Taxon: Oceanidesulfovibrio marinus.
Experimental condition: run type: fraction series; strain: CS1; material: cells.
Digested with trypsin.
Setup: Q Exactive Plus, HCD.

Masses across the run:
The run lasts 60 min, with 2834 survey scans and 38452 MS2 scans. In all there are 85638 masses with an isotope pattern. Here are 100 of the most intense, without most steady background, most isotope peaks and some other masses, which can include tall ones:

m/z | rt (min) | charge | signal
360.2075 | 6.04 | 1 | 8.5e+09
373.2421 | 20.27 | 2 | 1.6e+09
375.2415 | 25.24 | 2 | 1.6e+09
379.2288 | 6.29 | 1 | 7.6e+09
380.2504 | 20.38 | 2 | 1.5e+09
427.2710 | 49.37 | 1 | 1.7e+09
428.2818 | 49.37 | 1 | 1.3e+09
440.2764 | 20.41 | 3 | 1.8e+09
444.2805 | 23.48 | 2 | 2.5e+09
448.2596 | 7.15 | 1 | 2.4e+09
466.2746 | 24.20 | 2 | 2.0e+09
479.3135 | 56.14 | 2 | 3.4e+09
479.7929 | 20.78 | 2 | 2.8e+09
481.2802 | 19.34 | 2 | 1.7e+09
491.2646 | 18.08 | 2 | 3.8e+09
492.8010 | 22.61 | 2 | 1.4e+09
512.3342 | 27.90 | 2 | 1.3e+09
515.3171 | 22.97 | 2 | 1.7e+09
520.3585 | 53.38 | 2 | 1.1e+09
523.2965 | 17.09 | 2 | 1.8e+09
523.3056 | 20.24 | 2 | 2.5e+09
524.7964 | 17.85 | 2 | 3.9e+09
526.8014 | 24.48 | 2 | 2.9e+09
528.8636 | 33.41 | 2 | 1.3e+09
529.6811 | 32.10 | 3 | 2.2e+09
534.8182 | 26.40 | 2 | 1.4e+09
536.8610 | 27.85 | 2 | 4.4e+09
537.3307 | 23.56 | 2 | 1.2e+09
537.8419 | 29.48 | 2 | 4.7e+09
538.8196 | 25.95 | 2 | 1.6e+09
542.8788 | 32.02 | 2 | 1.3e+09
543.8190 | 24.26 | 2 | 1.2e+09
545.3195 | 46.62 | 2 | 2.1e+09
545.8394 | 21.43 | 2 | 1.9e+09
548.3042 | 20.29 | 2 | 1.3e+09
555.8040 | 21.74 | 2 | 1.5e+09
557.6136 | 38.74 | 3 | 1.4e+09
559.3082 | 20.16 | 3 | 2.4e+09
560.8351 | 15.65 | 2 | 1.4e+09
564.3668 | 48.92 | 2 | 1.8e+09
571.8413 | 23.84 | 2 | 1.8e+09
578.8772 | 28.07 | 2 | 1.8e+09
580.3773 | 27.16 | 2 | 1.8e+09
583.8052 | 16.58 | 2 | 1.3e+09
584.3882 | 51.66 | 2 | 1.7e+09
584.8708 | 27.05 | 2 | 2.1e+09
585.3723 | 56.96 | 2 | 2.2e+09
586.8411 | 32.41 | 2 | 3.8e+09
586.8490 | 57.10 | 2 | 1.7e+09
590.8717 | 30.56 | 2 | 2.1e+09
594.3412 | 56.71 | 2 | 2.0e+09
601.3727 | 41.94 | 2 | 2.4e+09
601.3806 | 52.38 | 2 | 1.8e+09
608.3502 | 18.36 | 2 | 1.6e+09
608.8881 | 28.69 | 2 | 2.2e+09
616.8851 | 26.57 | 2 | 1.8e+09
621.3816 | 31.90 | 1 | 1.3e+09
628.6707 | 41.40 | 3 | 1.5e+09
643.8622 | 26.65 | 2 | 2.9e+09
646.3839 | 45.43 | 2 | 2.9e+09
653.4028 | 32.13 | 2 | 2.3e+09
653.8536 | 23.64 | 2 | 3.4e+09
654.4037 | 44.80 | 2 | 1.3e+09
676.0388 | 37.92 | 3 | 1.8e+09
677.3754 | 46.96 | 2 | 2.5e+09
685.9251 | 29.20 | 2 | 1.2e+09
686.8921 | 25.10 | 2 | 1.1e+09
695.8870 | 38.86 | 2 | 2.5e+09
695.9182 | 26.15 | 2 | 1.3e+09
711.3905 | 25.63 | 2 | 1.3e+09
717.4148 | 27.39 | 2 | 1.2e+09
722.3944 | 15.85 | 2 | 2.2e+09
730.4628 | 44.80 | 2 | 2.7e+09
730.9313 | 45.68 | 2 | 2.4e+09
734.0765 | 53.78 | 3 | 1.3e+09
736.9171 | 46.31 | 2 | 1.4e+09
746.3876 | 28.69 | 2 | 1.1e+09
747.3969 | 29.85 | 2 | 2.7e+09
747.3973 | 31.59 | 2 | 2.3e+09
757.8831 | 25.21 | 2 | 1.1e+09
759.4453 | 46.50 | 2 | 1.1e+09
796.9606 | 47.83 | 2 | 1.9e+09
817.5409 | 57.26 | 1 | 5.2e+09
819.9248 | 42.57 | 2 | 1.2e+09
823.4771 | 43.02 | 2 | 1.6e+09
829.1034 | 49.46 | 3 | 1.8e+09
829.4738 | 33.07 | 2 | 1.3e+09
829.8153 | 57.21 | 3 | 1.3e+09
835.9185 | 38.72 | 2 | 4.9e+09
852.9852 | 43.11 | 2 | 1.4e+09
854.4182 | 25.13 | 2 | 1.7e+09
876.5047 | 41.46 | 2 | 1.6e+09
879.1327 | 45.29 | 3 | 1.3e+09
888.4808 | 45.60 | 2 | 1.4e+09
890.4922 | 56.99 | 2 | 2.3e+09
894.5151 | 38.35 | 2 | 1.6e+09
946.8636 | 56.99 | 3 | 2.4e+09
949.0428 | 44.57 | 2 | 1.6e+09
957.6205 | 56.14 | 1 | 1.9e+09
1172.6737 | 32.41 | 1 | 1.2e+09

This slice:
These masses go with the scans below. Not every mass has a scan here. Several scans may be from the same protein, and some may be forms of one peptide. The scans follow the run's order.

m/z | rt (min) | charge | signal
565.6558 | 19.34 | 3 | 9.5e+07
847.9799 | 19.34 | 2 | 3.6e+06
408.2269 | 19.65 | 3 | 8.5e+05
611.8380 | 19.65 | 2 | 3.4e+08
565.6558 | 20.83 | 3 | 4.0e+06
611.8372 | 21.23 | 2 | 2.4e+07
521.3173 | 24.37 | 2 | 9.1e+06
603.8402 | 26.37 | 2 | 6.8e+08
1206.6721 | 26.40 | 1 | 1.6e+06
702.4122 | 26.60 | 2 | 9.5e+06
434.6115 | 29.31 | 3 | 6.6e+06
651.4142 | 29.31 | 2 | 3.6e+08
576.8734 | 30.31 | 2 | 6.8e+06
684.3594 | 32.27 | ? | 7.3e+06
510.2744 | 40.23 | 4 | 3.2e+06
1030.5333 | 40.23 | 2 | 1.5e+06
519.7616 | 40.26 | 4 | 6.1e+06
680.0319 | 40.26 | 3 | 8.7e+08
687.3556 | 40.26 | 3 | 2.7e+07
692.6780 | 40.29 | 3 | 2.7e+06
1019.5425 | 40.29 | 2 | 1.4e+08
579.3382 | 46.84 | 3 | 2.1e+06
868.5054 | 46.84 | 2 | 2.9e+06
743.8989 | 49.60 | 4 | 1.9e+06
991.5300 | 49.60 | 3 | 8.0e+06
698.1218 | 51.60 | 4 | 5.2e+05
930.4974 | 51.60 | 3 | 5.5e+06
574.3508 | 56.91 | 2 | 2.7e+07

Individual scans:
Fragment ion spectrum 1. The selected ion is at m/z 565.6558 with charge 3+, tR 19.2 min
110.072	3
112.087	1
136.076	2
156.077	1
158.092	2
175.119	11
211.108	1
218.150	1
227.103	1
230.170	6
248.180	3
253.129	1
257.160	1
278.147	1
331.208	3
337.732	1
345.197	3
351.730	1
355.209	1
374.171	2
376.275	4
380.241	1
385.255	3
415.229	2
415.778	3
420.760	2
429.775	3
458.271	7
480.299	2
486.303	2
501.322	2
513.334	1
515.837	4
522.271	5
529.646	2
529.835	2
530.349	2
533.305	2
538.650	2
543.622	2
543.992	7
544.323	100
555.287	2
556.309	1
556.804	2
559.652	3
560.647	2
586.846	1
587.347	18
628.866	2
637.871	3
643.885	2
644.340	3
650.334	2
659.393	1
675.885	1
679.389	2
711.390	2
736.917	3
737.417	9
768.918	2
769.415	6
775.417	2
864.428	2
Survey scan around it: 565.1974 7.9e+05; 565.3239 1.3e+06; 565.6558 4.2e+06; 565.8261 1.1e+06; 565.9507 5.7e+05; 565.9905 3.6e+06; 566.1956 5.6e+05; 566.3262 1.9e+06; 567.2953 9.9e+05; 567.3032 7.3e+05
Potential peptides:
- (tmt)-DK(tmt)GVTVDTM(ox)VR, probability 0.99
Assignments:
112.087: imm(R-NH3)
158.092: y1-NH3
175.119: y1
230.170: cleaved tag
257.160: y2-NH3
345.197: b1
351.730: b2^2+
380.241: b3^2+
429.775: b4^2+
458.271: y4-CH4SO
480.299: b5^2+
522.271: y4
529.835: b6^2+
544.323: parent-CH4SO^3+
559.652: parent-H2O^3+
587.347: b7^2+
628.866: b8-H2O^2+
637.871: b8^2+
643.885: y10-CH4SO^2+
675.885: y10^2+
711.390: b9^2+

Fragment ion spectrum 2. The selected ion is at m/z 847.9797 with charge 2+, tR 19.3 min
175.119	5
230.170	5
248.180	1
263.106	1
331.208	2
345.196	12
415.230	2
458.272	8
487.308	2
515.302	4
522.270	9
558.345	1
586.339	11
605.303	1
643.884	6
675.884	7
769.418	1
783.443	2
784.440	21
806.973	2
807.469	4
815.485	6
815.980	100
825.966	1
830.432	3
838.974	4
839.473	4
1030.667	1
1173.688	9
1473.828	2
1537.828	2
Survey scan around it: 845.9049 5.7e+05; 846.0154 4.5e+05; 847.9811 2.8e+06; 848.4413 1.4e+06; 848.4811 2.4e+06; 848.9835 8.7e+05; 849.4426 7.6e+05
Same neutral mass as scan 1, at another charge and at about the same time. Recurring here: that scan's b1, y1, y4 and y10^2+.
Potential peptides:
- (tmt)-DK(tmt)GVTVDTM(ox)VR, probability 0.90
Assignments:
175.119: y1
230.170: cleaved tag
345.196: b1
458.272: y4-CH4SO
522.270: y4
643.884: y10-CH4SO^2+
675.884: y10^2+
815.980: parent-CH4SO^2+
838.974: parent-H2O^2+
839.473: parent-NH3^2+
1173.688: b7

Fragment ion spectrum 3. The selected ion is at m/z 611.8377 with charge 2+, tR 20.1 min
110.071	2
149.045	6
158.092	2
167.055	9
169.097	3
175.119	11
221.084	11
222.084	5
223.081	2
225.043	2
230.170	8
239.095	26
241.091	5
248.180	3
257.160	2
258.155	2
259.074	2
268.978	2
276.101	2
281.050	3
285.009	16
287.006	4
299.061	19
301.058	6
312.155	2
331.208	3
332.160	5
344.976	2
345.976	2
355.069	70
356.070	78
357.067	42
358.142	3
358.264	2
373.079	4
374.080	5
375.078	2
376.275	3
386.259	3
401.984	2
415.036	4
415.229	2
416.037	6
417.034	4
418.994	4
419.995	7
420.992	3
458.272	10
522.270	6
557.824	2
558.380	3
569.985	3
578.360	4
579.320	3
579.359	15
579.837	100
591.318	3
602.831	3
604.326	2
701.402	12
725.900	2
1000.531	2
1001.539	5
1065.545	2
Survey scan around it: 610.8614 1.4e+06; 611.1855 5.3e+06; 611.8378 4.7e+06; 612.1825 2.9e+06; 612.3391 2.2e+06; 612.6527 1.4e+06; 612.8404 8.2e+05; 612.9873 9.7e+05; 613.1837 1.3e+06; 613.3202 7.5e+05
Against scan 2, this peptide measures about 472.28 Da lighter. Recurring here: scan 2's y1 and y4. Shifted by that mass: scan 2's b7 to 701.402 (b5 here).
Potential peptides:
- (tmt)-GVTVDTM(ox)VR, probability 0.90
Assignments:
158.092: y1-NH3
175.119: y1
230.170: cleaved tag
257.160: y2-NH3
358.264: a2
386.259: b2
458.272: y4-CH4SO
522.270: y4
579.837: parent-CH4SO^2+
602.831: parent-H2O^2+
701.402: b5

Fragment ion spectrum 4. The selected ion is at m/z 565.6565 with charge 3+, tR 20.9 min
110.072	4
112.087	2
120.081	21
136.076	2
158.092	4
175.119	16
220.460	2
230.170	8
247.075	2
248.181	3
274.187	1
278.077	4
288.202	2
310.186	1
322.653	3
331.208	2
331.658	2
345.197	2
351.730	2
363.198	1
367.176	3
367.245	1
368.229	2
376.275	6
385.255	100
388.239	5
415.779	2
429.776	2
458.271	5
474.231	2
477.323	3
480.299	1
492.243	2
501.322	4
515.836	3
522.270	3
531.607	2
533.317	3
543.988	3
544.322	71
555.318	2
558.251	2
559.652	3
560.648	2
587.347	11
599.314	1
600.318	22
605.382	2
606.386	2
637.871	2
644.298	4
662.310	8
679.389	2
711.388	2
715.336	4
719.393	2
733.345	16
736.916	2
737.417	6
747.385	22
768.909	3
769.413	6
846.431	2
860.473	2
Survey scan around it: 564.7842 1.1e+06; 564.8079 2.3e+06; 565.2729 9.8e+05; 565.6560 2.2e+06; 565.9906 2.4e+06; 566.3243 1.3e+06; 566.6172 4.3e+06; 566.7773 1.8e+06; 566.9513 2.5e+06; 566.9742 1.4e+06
Same precursor as scan 1, but 2 min later. The peaks in common include that scan's b2^2+, b4^2+, b5^2+, b7^2+, b8^2+, b9^2+, y1 and y4.
Potential peptides:
- (tmt)-DK(tmt)GVTVDTM(ox)VR, probability 0.90
Assignments:
112.087: imm(R-NH3)
158.092: y1-NH3
175.119: y1
230.170: cleaved tag
274.187: y2
345.197: b1
351.730: b2^2+
429.776: b4^2+
458.271: y4-CH4SO
480.299: b5^2+
522.270: y4
544.322: parent-CH4SO^3+
559.652: parent-H2O^3+
587.347: b7^2+
637.871: b8^2+
711.388: b9^2+

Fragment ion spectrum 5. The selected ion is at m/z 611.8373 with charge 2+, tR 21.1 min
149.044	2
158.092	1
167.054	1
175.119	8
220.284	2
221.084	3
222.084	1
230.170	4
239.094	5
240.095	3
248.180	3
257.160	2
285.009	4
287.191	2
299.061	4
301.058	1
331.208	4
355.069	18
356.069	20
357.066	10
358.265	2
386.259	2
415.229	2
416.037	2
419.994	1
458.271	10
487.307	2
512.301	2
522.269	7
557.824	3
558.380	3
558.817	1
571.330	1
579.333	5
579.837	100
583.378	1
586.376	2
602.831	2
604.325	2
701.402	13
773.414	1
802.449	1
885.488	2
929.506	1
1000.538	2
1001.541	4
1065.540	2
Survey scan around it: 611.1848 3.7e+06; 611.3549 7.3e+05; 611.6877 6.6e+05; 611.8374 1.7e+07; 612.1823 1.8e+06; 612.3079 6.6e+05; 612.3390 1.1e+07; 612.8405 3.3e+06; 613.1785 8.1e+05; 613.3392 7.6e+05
Same precursor as scan 3. Recurring here: scan 3's b2, b5, y1 and y4.
Potential peptides:
- (tmt)-GVTVDTM(ox)VR, probability 0.99
Assignments:
158.092: y1-NH3
175.119: y1
230.170: cleaved tag
257.160: y2-NH3
287.191: b1
358.265: a2
386.259: b2
458.271: y4-CH4SO
487.307: b3
522.269: y4
558.380: a4
579.837: parent-CH4SO^2+
586.376: b4
602.831: parent-H2O^2+
701.402: b5
773.414: y7-CH4SO
802.449: b6
885.488: b7-CH4SO

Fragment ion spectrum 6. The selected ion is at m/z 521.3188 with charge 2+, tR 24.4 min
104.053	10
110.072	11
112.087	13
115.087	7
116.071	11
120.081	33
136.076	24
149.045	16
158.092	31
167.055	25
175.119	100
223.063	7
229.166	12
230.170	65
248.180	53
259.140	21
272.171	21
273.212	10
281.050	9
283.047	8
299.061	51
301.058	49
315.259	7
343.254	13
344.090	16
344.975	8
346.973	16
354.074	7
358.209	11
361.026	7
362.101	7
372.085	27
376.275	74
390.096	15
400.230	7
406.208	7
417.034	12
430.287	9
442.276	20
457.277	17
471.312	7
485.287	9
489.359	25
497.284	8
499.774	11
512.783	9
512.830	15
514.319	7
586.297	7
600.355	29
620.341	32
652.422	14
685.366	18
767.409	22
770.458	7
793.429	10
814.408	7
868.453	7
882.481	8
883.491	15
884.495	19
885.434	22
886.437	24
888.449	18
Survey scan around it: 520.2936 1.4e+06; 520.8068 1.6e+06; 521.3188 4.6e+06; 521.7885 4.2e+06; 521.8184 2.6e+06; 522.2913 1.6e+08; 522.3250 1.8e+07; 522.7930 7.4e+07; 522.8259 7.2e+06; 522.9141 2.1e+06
Potential peptides:
- (tmt)-GLAEPLGR, probability 0.90
Assignments:
112.087: imm(R-NH3)
158.092: y1-NH3
175.119: y1
230.170: cleaved tag
442.276: y4
471.312: b3
600.355: b4

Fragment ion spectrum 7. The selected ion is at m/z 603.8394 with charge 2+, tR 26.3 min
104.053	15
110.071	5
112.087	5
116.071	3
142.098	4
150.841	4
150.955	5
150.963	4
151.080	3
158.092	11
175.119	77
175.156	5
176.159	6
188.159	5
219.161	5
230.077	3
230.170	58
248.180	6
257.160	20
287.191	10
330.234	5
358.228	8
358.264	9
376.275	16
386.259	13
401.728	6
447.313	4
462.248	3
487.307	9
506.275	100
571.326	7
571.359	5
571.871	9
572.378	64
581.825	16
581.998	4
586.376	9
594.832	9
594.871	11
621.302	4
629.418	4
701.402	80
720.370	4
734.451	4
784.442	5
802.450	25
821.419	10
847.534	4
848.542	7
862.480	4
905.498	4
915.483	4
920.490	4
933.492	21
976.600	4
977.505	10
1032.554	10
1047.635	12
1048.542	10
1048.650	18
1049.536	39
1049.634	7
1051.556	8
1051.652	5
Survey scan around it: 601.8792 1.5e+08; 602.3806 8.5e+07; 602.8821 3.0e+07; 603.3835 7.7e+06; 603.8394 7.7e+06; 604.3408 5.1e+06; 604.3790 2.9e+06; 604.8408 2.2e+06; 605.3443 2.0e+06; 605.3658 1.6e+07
Compared with scan 5, the neutral mass is about 16.00 Da lighter. The peaks in common include scan 5's b1, b2, b3, b4, b5, b6 and y1. Shifted by that mass: scan 5's y4 to 506.275.
Potential peptides:
- (tmt)-GVTVDTMVR, probability 0.99
Assignments:
104.053: imm(M)
112.087: imm(R-NH3)
158.092: y1-NH3
175.119: y1
230.170: cleaved tag
257.160: y2-NH3
287.191: b1
358.264: a2
386.259: b2
487.307: b3
506.275: y4
586.376: b4
594.832: parent-H2O^2+
621.302: y5
701.402: b5
720.370: y6
784.442: b6-H2O
802.450: b6
821.419: y7
905.498: a7
915.483: b7-H2O
920.490: y8
933.492: b7
1032.554: b8

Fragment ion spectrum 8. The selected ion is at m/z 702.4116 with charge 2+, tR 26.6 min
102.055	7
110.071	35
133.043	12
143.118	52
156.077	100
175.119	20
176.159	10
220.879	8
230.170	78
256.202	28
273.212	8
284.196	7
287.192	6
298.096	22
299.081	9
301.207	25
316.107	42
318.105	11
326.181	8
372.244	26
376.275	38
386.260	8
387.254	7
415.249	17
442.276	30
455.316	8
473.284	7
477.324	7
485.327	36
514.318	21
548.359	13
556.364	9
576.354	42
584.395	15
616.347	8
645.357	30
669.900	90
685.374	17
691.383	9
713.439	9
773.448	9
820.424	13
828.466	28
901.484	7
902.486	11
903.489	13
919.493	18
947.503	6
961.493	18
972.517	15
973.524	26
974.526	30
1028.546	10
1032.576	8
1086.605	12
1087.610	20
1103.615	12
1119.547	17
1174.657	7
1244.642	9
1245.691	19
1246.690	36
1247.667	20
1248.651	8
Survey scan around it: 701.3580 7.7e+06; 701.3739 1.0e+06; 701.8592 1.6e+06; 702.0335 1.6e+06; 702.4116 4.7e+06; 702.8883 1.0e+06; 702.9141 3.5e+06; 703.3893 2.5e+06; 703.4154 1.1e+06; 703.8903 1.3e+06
Potential peptides:
- (tmt)-AAIVEDAEK(tmt), probability 0.99
Assignments:
102.055: imm(E)
230.170: cleaved tag
273.212: a1
284.196: int. AIV
301.207: b1
372.244: b2
376.275: y1
485.327: b3
576.354: y3
584.395: b4
691.383: y4
713.439: b5
820.424: y5
828.466: b6
901.484: y6-H2O
919.493: y6
1028.546: b8
1032.576: y7
1103.615: y8

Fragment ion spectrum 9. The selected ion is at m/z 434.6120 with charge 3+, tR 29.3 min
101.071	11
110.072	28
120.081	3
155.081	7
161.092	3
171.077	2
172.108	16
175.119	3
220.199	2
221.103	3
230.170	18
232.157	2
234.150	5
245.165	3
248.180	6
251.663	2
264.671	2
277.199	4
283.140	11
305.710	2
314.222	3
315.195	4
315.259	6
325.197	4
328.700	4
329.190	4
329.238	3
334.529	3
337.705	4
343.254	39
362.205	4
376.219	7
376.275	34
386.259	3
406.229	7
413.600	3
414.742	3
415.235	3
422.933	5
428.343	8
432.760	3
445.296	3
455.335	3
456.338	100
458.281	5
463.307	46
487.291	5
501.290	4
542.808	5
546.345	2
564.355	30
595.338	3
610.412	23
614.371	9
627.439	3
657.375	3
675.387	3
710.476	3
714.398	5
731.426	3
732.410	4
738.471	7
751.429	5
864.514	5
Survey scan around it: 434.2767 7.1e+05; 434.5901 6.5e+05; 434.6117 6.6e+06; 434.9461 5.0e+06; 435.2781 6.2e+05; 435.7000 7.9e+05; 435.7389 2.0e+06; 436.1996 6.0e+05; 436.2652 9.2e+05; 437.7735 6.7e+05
Potential peptides:
- (tmt)-LIPGQTSK(tmt), probability 0.99
Assignments:
101.071: imm(Q)
155.081: int. PG
230.170: cleaved tag
232.157: y2^2+
283.140: int. PGQ
315.259: a1
337.705: y4-H2O^2+
343.254: b1
376.275: y1
414.742: y6-H2O^2+
415.235: y6-NH3^2+
428.343: a2
445.296: y2-H2O
456.338: b2
463.307: y2
546.345: y3-H2O
564.355: y3
610.412: b4
675.387: y4-NH3
710.476: a5
731.426: y5-H2O
732.410: y5-NH3
738.471: b5

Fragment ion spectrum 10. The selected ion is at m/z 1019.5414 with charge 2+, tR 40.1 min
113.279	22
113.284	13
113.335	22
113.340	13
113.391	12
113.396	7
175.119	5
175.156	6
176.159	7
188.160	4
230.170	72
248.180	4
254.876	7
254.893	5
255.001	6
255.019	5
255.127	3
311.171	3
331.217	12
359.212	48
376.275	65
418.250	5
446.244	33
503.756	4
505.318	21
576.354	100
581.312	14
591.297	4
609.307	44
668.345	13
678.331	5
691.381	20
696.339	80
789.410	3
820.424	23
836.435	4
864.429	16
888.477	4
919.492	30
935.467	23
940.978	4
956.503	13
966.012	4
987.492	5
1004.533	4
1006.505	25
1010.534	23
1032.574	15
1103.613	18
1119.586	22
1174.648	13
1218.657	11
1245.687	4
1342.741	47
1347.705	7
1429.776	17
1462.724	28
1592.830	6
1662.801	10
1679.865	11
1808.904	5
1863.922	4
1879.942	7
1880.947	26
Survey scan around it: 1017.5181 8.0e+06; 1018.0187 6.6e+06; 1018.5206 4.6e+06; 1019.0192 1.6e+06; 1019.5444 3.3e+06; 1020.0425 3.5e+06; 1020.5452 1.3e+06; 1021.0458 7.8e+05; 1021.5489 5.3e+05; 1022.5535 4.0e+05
Against scan 8, this peptide measures about 634.26 Da heavier. Shared peaks include scan 8's y1, y3, y4, y5, y6, y7 and y8. Moved by the same mass: scan 8's b1 to 935.467 (b7 here), b2 to 1006.505 (b8 here), b3 to 1119.586 (b9 here), b4 to 1218.657 (b10 here), b5 to 1347.705 (b11 here).
Potential peptides:
- (tmt)-ESYSPAAAIVEDAEK(tmt), probability 0.99
Assignments:
230.170: cleaved tag
311.171: int. PAAA
331.217: a1
359.212: b1
376.275: y1
418.250: a2
446.244: b2
505.318: y2
576.354: y3
581.312: a3
591.297: b3-H2O
609.307: b3
668.345: a4
678.331: b4-H2O
691.381: y4
696.339: b4
820.424: y5
836.435: a6
864.429: b6
919.492: y6
935.467: b7
1006.505: b8
1010.534: parent-H2O^2+
1032.574: y7
1103.613: y8
1119.586: b9
1174.648: y9
1218.657: b10
1245.687: y10
1342.741: y11
1347.705: b11
1429.776: y12
1462.724: b12
1592.830: y13
1662.801: b14
1679.865: y14

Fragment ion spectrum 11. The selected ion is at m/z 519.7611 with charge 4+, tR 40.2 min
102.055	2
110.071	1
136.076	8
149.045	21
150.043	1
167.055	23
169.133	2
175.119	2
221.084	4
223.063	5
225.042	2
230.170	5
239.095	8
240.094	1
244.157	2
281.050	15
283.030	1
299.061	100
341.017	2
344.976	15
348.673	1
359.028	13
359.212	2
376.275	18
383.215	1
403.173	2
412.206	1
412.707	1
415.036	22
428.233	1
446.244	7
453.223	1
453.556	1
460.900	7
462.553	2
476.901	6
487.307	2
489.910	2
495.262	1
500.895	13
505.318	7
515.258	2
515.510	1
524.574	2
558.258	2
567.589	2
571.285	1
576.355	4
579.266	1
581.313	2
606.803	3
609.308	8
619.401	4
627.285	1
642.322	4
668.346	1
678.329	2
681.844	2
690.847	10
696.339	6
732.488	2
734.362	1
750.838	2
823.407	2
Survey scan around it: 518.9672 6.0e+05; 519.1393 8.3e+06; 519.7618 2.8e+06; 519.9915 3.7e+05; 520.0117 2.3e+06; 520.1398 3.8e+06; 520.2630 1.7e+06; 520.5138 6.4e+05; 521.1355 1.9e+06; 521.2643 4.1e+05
Relative to scan 10, the neutral mass is about 37.95 Da heavier. Recurring here: scan 10's b1, b2, b3, b4, y1, y2 and y3.
Potential peptides:
- (tmt)-ESYSPAAAIVEDAEK(tmt) with a calcium ion in place of two protons (+37.947 Da) (unlocalised), probability 0.90
Assignments:
102.055: imm(E)
136.076: imm(Y)
230.170: cleaved tag
244.157: y2-H2O^2+
359.212: b1
376.275: y1
428.233: b2-H2O
446.244: b2
487.307: y2-H2O
505.318: y2
515.258: parent-H2O^4+
515.510: parent-H2O^4+ isotope
571.285: y8^2+
576.355: y3
581.313: a3
606.803: y9^2+
609.308: b3
642.322: y10^2+
668.346: a4
678.329: b4-H2O
681.844: y11-H2O^2+
690.847: y11^2+
696.339: b4
734.362: y12^2+

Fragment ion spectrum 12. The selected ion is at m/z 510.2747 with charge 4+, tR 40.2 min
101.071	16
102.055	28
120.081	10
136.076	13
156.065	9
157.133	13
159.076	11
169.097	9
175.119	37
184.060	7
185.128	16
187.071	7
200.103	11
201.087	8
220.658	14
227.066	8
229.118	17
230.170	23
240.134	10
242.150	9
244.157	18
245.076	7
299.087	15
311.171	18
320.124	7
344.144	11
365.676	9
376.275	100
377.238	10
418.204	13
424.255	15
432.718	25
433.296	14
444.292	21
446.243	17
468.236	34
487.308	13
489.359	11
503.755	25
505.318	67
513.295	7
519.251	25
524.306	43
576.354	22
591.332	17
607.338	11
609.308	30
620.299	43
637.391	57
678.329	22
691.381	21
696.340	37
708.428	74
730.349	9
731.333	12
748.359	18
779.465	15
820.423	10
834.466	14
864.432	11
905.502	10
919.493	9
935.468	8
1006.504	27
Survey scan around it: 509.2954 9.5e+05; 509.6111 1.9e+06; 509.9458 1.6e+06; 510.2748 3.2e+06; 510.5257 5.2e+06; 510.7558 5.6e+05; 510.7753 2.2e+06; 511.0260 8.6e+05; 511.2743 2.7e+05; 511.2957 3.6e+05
The same neutral mass as scan 10, at another charge and at about the same time. Shared peaks include that scan's b7, b8, y1, y2, y3, y4, y5 and y6.
Potential peptides:
- (tmt)-ESYSPAAAIVEDAEK(tmt), probability 0.99
Assignments:
102.055: imm(E)
136.076: imm(Y)
230.170: cleaved tag
240.134: int. PAA
244.157: y2-H2O^2+
311.171: int. PAAA
344.144: int. VED
376.275: y1
424.255: int. PAAAI
446.243: b2
487.308: y2-H2O
505.318: y2
576.354: y3
609.308: b3
678.329: b4-H2O
691.381: y4
696.340: b4
820.423: y5
864.432: b6
919.493: y6
935.468: b7
1006.504: b8
Probably co-isolated: (tmt)-FFLAAQTTQDR (3+), giving y1 175.119, y3 418.204, y4 519.251, b2 524.306, y5 620.299, b3 637.391, b4 708.428, y6 748.359, b5 779.465

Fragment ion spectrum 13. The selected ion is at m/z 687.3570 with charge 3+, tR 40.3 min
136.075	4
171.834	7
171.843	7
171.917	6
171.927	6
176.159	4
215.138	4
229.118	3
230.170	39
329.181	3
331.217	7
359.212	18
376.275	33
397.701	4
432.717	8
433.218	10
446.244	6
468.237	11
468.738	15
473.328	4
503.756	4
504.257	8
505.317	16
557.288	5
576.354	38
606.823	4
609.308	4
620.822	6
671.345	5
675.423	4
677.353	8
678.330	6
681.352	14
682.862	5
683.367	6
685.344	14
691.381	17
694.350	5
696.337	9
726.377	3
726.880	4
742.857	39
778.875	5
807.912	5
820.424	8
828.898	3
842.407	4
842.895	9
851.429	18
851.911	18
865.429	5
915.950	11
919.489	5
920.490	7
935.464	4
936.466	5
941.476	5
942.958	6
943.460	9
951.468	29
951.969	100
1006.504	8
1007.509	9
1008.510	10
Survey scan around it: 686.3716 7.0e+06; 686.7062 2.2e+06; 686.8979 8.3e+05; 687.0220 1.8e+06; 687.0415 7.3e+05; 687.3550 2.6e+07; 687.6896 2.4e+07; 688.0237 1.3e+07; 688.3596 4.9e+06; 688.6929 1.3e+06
Relative to scan 12, this peptide measures about 21.98 Da heavier. The peaks in common include that scan's b3, b4, b7, b8, y1, y2, y3 and y4. Shifted by that mass: scan 12's y5 to 842.407, y6 to 941.476.
Potential peptides:
- (tmt)-ESYSPAAAIVEDAEK(tmt) + a sodium ion in place of a proton (+21.982 Da) (site open), probability 0.90
Assignments:
136.075: imm(Y)
230.170: cleaved tag
331.217: a1
359.212: b1
376.275: y1
446.244: b2
505.317: y2
576.354: y3
609.308: b3
678.330: b4-H2O
681.352: parent-H2O^3+
682.862: y11^2+
683.367: y11^2+ isotope
691.381: y4
696.337: b4
726.377: y12^2+
726.880: y12^2+ isotope
807.912: y13^2+
842.407: y5
851.429: y14^2+
935.464: b7
941.476: y6
1006.504: b8
1007.509: b8 isotope
1008.510: b8 2nd isotope

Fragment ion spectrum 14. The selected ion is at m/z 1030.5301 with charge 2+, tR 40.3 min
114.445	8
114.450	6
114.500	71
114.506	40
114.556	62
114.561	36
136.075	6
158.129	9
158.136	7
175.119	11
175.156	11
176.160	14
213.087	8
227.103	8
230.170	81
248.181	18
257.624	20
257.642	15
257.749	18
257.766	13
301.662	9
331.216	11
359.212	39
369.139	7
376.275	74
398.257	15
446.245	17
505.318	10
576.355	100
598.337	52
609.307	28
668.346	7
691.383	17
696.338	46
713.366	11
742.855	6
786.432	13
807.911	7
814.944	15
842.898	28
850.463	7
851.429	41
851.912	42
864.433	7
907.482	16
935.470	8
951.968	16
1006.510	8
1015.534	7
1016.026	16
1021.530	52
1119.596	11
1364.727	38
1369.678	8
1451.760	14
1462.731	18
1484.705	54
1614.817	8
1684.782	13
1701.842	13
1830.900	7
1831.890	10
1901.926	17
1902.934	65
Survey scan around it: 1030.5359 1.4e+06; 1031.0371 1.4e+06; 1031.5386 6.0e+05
The same neutral mass as scan 13, in a different charge state and at about the same time. Shared peaks include that scan's b7, b8, y1, y2, y3, y4, y13^2+ and y14^2+.
Potential peptides:
- (tmt)-ESYSPAAAIVEDAEK(tmt) plus a sodium ion in place of a proton (+21.982 Da), site not determined, probability 0.90
Assignments:
136.075: imm(Y)
230.170: cleaved tag
331.216: a1
359.212: b1
376.275: y1
446.245: b2
505.318: y2
576.355: y3
609.307: b3
668.346: a4
691.383: y4
696.338: b4
807.911: y13^2+
851.429: y14^2+
864.433: b6
935.470: b7
1006.510: b8
1021.530: parent-H2O^2+
1119.596: b9
1364.727: y11
1369.678: b11
1451.760: y12
1484.705: b12
1614.817: y13
1684.782: b14
1701.842: y14

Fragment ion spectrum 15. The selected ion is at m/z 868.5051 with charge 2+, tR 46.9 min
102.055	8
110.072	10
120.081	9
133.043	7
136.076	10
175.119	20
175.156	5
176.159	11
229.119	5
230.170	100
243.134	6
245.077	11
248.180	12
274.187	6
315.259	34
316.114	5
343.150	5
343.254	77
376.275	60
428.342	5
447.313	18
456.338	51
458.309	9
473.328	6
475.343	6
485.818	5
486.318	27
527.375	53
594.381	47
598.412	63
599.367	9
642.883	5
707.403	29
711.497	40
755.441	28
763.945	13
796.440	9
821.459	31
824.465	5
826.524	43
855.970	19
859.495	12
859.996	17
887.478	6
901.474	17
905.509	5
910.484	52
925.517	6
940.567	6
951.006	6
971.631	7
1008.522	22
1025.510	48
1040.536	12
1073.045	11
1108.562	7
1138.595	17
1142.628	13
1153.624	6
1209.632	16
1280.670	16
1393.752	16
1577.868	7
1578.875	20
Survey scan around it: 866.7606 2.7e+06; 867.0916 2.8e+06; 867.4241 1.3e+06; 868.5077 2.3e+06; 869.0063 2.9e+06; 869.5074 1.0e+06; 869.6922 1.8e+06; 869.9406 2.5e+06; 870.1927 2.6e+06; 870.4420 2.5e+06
Potential peptides:
- (tmt)-ILAAIDNSDFAK(tmt), probability 0.99
Assignments:
120.081: imm(F)
229.119: int. ID
230.170: cleaved tag
315.259: a1
343.254: b1
376.275: y1
428.342: a2
447.313: y2
456.338: b2
527.375: b3
594.381: y3
598.412: b4
711.497: b5
796.440: y5
826.524: b6
859.495: parent-H2O^2+
859.996: parent-NH3^2+
910.484: y6
940.567: b7
1025.510: y7
1138.595: y8
1142.628: b9
1209.632: y9
1280.670: y10
1393.752: y11

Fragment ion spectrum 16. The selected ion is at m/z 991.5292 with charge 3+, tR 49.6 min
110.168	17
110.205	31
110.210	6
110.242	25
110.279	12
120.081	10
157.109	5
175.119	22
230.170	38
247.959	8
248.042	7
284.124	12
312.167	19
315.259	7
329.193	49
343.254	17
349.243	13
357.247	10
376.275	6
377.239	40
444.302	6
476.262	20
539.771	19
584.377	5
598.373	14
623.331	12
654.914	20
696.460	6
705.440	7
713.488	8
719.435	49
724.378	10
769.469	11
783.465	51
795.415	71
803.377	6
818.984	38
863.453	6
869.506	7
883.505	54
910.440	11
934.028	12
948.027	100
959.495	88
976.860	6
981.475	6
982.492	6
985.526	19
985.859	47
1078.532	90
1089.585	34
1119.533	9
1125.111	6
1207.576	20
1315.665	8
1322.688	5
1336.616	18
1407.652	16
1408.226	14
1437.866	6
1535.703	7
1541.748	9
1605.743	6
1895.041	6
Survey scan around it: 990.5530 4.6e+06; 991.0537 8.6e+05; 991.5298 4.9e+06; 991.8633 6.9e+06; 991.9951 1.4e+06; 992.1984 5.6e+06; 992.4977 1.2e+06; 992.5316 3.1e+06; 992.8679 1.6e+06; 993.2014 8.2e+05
Potential peptides:
- (tmt)-LTLRPGQSLLEQAEEPADATFFPGR, probability 0.99
Assignments:
120.081: imm(F)
157.109: y1-H2O
175.119: y1
230.170: cleaved tag
284.124: int. PAD
312.167: y5^2+
315.259: a1
329.193: y3
343.254: b1
357.247: b4^2+
444.302: b2
476.262: y4
539.771: y10^2+
598.373: b9^2+
623.331: y5
654.914: b10^2+
696.460: b4-NH3
713.488: b4
719.435: b11^2+
724.378: y6
783.465: b12^2+
795.415: y7
818.984: b13^2+
883.505: b14^2+
910.440: y8
948.027: b15^2+
981.475: y9
985.526: parent-H2O^3+
985.859: parent-NH3^3+
1078.532: y10
1089.585: b18^2+
1125.111: b19^2+
1207.576: y11
1315.665: y24^2+
1322.688: b22^2+
1336.616: y12
1407.652: y13
1437.866: b11
1535.703: y14
1895.041: b15

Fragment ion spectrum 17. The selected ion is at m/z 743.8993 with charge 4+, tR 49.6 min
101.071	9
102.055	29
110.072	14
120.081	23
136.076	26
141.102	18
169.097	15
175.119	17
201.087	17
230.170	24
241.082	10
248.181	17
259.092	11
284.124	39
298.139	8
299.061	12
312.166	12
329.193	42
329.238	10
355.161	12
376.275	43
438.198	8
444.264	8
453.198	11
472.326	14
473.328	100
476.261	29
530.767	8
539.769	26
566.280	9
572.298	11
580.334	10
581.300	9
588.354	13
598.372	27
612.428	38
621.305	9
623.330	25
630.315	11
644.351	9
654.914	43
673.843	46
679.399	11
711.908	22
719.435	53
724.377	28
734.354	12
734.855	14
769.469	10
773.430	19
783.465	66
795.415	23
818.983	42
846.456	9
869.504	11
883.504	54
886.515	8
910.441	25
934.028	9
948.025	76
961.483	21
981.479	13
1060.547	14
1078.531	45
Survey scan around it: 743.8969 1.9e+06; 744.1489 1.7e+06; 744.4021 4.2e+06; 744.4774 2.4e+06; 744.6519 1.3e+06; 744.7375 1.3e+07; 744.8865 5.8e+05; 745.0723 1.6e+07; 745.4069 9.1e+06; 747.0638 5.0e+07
Same neutral mass as scan 16, in a different charge state and at about the same time. The peaks in common include that scan's y5, y5^2+, y6, y7, y8, y9, y10 and y10^2+.
Potential peptides:
- (tmt)-LTLRPGQSLLEQAEEPADATFFPGR, probability 0.99
Assignments:
101.071: imm(Q)
102.055: imm(E)
120.081: imm(F)
141.102: int. PA-CO
169.097: int. PA
175.119: y1
201.087: int. AE
230.170: cleaved tag
241.082: int. EE-H2O
259.092: int. EE
284.124: int. PAD
298.139: int. EPA
312.166: y5^2+
329.193: y3
355.161: int. PADA
476.261: y4
530.767: y10-H2O^2+
539.769: y10^2+
598.372: b9^2+
623.330: y5
654.914: b10^2+
719.435: b11^2+
724.377: y6
783.465: b12^2+
795.415: y7
818.983: b13^2+
883.504: b14^2+
910.441: y8
948.025: b15^2+
981.479: y9
1078.531: y10

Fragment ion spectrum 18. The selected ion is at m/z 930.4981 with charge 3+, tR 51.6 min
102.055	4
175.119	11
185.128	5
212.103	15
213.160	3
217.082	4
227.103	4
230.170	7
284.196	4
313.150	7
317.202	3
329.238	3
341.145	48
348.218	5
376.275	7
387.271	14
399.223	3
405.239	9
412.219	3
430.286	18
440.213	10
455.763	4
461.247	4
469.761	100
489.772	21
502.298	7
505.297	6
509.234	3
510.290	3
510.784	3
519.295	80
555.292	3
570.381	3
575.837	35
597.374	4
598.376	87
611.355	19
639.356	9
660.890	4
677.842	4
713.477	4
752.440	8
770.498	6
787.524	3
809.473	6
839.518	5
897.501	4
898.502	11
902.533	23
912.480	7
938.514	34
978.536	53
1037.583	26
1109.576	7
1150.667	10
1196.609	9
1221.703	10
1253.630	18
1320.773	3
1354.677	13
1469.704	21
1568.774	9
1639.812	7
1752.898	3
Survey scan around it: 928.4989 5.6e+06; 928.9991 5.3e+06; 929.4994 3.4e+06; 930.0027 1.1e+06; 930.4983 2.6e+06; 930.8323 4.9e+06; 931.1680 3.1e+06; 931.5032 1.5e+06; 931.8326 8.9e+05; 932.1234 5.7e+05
Potential peptides:
- (tmt)-SLPAPNEVLAVDTGSMPELHDLVR, probability 0.99
Assignments:
102.055: imm(E)
175.119: y1
185.128: int. LA
212.103: int. PN
213.160: int. VL
217.082: int. DT
227.103: int. PE
230.170: cleaved tag
284.196: int. VLA
317.202: b1
341.145: int. PNE
387.271: y3
399.223: int. LAVD
430.286: b2
440.213: int. PNEV
489.772: y8^2+
502.298: y4
509.234: int. PAPNE
555.292: y9^2+
570.381: a4
598.376: b4
639.356: y5
677.842: y12^2+
752.440: y6
809.473: b6
938.514: b7
978.536: y8
1037.583: b8
1109.576: y9
1150.667: b9
1196.609: y10
1221.703: b10
1253.630: y11
1320.773: b11
1354.677: y12
1469.704: y13
1568.774: y14
1639.812: y15
1752.898: y16

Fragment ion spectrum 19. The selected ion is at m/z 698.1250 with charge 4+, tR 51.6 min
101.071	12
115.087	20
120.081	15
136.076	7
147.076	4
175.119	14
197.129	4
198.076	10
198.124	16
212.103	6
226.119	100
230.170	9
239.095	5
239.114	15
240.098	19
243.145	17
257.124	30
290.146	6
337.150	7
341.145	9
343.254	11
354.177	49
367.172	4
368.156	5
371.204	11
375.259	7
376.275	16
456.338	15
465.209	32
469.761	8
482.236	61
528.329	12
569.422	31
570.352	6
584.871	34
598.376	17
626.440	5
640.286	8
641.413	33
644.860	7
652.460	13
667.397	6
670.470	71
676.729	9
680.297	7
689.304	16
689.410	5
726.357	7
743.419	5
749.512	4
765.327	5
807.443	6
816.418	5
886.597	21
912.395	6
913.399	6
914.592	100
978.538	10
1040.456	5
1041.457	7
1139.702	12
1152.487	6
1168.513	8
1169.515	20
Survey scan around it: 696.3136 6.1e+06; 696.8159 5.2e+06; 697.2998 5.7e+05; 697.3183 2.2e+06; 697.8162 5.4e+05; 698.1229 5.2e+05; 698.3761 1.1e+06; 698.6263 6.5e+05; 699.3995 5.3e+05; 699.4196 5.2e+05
The same neutral mass as scan 18, at another charge and at about the same time. The peaks in common include that scan's b4, y1 and y8.
Potential peptides:
- (tmt)-SLPAPNEVLAVDTGSMPELHDLVR, probability 0.60
- (tmt)-LMPPENGDRPMMLVMRRC(cam)K(tmt), probability 0.05
Assignments, assuming the first:
175.119: y1
230.170: cleaved tag
598.376: b4
726.357: y13-H2O^2+
978.538: y8

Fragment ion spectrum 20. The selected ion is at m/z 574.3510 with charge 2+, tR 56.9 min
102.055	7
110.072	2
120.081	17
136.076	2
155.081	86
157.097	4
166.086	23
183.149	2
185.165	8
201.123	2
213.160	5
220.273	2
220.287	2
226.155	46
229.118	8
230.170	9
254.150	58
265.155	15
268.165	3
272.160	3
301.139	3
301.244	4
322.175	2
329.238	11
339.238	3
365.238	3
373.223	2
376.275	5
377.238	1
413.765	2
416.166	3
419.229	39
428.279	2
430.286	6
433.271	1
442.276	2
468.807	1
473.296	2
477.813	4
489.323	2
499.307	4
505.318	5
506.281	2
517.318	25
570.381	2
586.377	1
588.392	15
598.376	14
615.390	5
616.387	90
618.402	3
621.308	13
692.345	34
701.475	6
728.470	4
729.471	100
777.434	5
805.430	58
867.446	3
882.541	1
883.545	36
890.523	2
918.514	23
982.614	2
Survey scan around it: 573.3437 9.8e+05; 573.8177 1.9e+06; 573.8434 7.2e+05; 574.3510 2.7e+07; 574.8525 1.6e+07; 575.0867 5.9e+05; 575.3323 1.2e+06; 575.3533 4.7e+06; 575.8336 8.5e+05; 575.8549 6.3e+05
Potential peptides:
- (tmt)-VTSVLPGVF, probability 0.99
Assignments:
120.081: imm(F)
155.081: int. PG
157.097: int. GV
166.086: y1
185.165: int. VL-CO
213.160: int. VL
230.170: cleaved tag
254.150: int. PGV
265.155: y2
268.165: int. LPG
301.244: a1
322.175: y3
329.238: b1
419.229: y4
430.286: b2
489.323: a3
499.307: b3-H2O
517.318: b3
588.392: a4
598.376: b4-H2O
616.387: b4
701.475: a5
729.471: b5
883.545: b7
982.614: b8

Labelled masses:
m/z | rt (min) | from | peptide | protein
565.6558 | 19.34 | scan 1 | (tmt)-DK(tmt)GVTVDTM(ox)VR | Universal stress protein (A0A6P1ZNJ7)
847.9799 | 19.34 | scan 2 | (tmt)-DK(tmt)GVTVDTM(ox)VR | Universal stress protein (A0A6P1ZNJ7)
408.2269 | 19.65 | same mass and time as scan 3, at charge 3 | (tmt)-GVTVDTM(ox)VR | Universal stress protein (A0A6P1ZNJ7)
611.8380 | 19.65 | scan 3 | (tmt)-GVTVDTM(ox)VR | Universal stress protein (A0A6P1ZNJ7)
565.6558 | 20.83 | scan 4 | (tmt)-DK(tmt)GVTVDTM(ox)VR | Universal stress protein (A0A6P1ZNJ7)
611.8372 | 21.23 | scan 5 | (tmt)-GVTVDTM(ox)VR | Universal stress protein (A0A6P1ZNJ7)
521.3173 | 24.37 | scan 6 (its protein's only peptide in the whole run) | (tmt)-GLAEPLGR | Branched-chain amino acid ABC transporter permease (A0A6P1ZBU7) (rests on one peptide)
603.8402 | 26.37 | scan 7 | (tmt)-GVTVDTMVR | Universal stress protein (A0A6P1ZNJ7)
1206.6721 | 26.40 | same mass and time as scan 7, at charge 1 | (tmt)-GVTVDTMVR | Universal stress protein (A0A6P1ZNJ7)
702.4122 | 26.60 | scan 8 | (tmt)-AAIVEDAEK(tmt) | Universal stress protein (A0A6P1ZNJ7)
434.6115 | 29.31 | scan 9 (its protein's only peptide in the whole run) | (tmt)-LIPGQTSK(tmt) | Sulfide/dihydroorotate dehydrogenase-like FAD/NAD-binding protein (A0A6P1ZEJ7) (rests on one peptide)
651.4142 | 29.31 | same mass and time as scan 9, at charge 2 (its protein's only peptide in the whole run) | (tmt)-LIPGQTSK(tmt) | Sulfide/dihydroorotate dehydrogenase-like FAD/NAD-binding protein (A0A6P1ZEJ7) (rests on one peptide)
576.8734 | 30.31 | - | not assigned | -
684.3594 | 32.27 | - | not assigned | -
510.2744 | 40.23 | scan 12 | (tmt)-ESYSPAAAIVEDAEK(tmt) | Universal stress protein (A0A6P1ZNJ7)
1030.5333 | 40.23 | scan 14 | (tmt)-ESYSPAAAIVEDAEK(tmt) with a sodium ion in place of a proton (+21.982 Da) (unlocalised) | Universal stress protein (A0A6P1ZNJ7)
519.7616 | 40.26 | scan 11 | (tmt)-ESYSPAAAIVEDAEK(tmt) with a calcium ion in place of two protons (+37.947 Da); the site is not settled | Universal stress protein (A0A6P1ZNJ7)
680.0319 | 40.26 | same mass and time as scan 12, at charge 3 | (tmt)-ESYSPAAAIVEDAEK(tmt) | Universal stress protein (A0A6P1ZNJ7)
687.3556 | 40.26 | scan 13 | (tmt)-ESYSPAAAIVEDAEK(tmt) with a sodium ion in place of a proton (+21.982 Da); the site is not settled | Universal stress protein (A0A6P1ZNJ7)
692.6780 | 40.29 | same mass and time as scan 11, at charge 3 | (tmt)-ESYSPAAAIVEDAEK(tmt) with a calcium ion in place of two protons (+37.947 Da); the site is not settled | Universal stress protein (A0A6P1ZNJ7)
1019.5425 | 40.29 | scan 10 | (tmt)-ESYSPAAAIVEDAEK(tmt) | Universal stress protein (A0A6P1ZNJ7)
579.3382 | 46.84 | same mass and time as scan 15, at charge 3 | (tmt)-ILAAIDNSDFAK(tmt) | Universal stress protein (A0A6P1ZNJ7)
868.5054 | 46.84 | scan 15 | (tmt)-ILAAIDNSDFAK(tmt) | Universal stress protein (A0A6P1ZNJ7)
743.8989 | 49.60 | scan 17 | (tmt)-LTLRPGQSLLEQAEEPADATFFPGR | Class II fructose-bisphosphate aldolase (A0A6P1ZFB1)
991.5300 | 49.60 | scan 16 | (tmt)-LTLRPGQSLLEQAEEPADATFFPGR | Class II fructose-bisphosphate aldolase (A0A6P1ZFB1)
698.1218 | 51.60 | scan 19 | (tmt)-SLPAPNEVLAVDTGSMPELHDLVR (uncertain) | Class II fructose-bisphosphate aldolase (A0A6P1ZFB1), if the peptide is right
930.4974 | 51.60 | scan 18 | (tmt)-SLPAPNEVLAVDTGSMPELHDLVR | Class II fructose-bisphosphate aldolase (A0A6P1ZFB1)
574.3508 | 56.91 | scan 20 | (tmt)-VTSVLPGVF | Class II fructose-bisphosphate aldolase (A0A6P1ZFB1)

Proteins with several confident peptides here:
- Scans 1, 2, 3, 4, 5, 7, 8, 10, 11, 12, 13, 14 and 15: 5 peptides of Universal stress protein (DQK91_02470, A0A6P1ZNJ7). These scans cover residues 3-14 and 74-99 of its 139 residues.
- Scans 16, 17, 18 and 20: 3 peptides of Class II fructose-bisphosphate aldolase (DQK91_13080, A0A6P1ZFB1). These scans cover residues 137-194 of its 242 residues. Scan 19 may belong here too.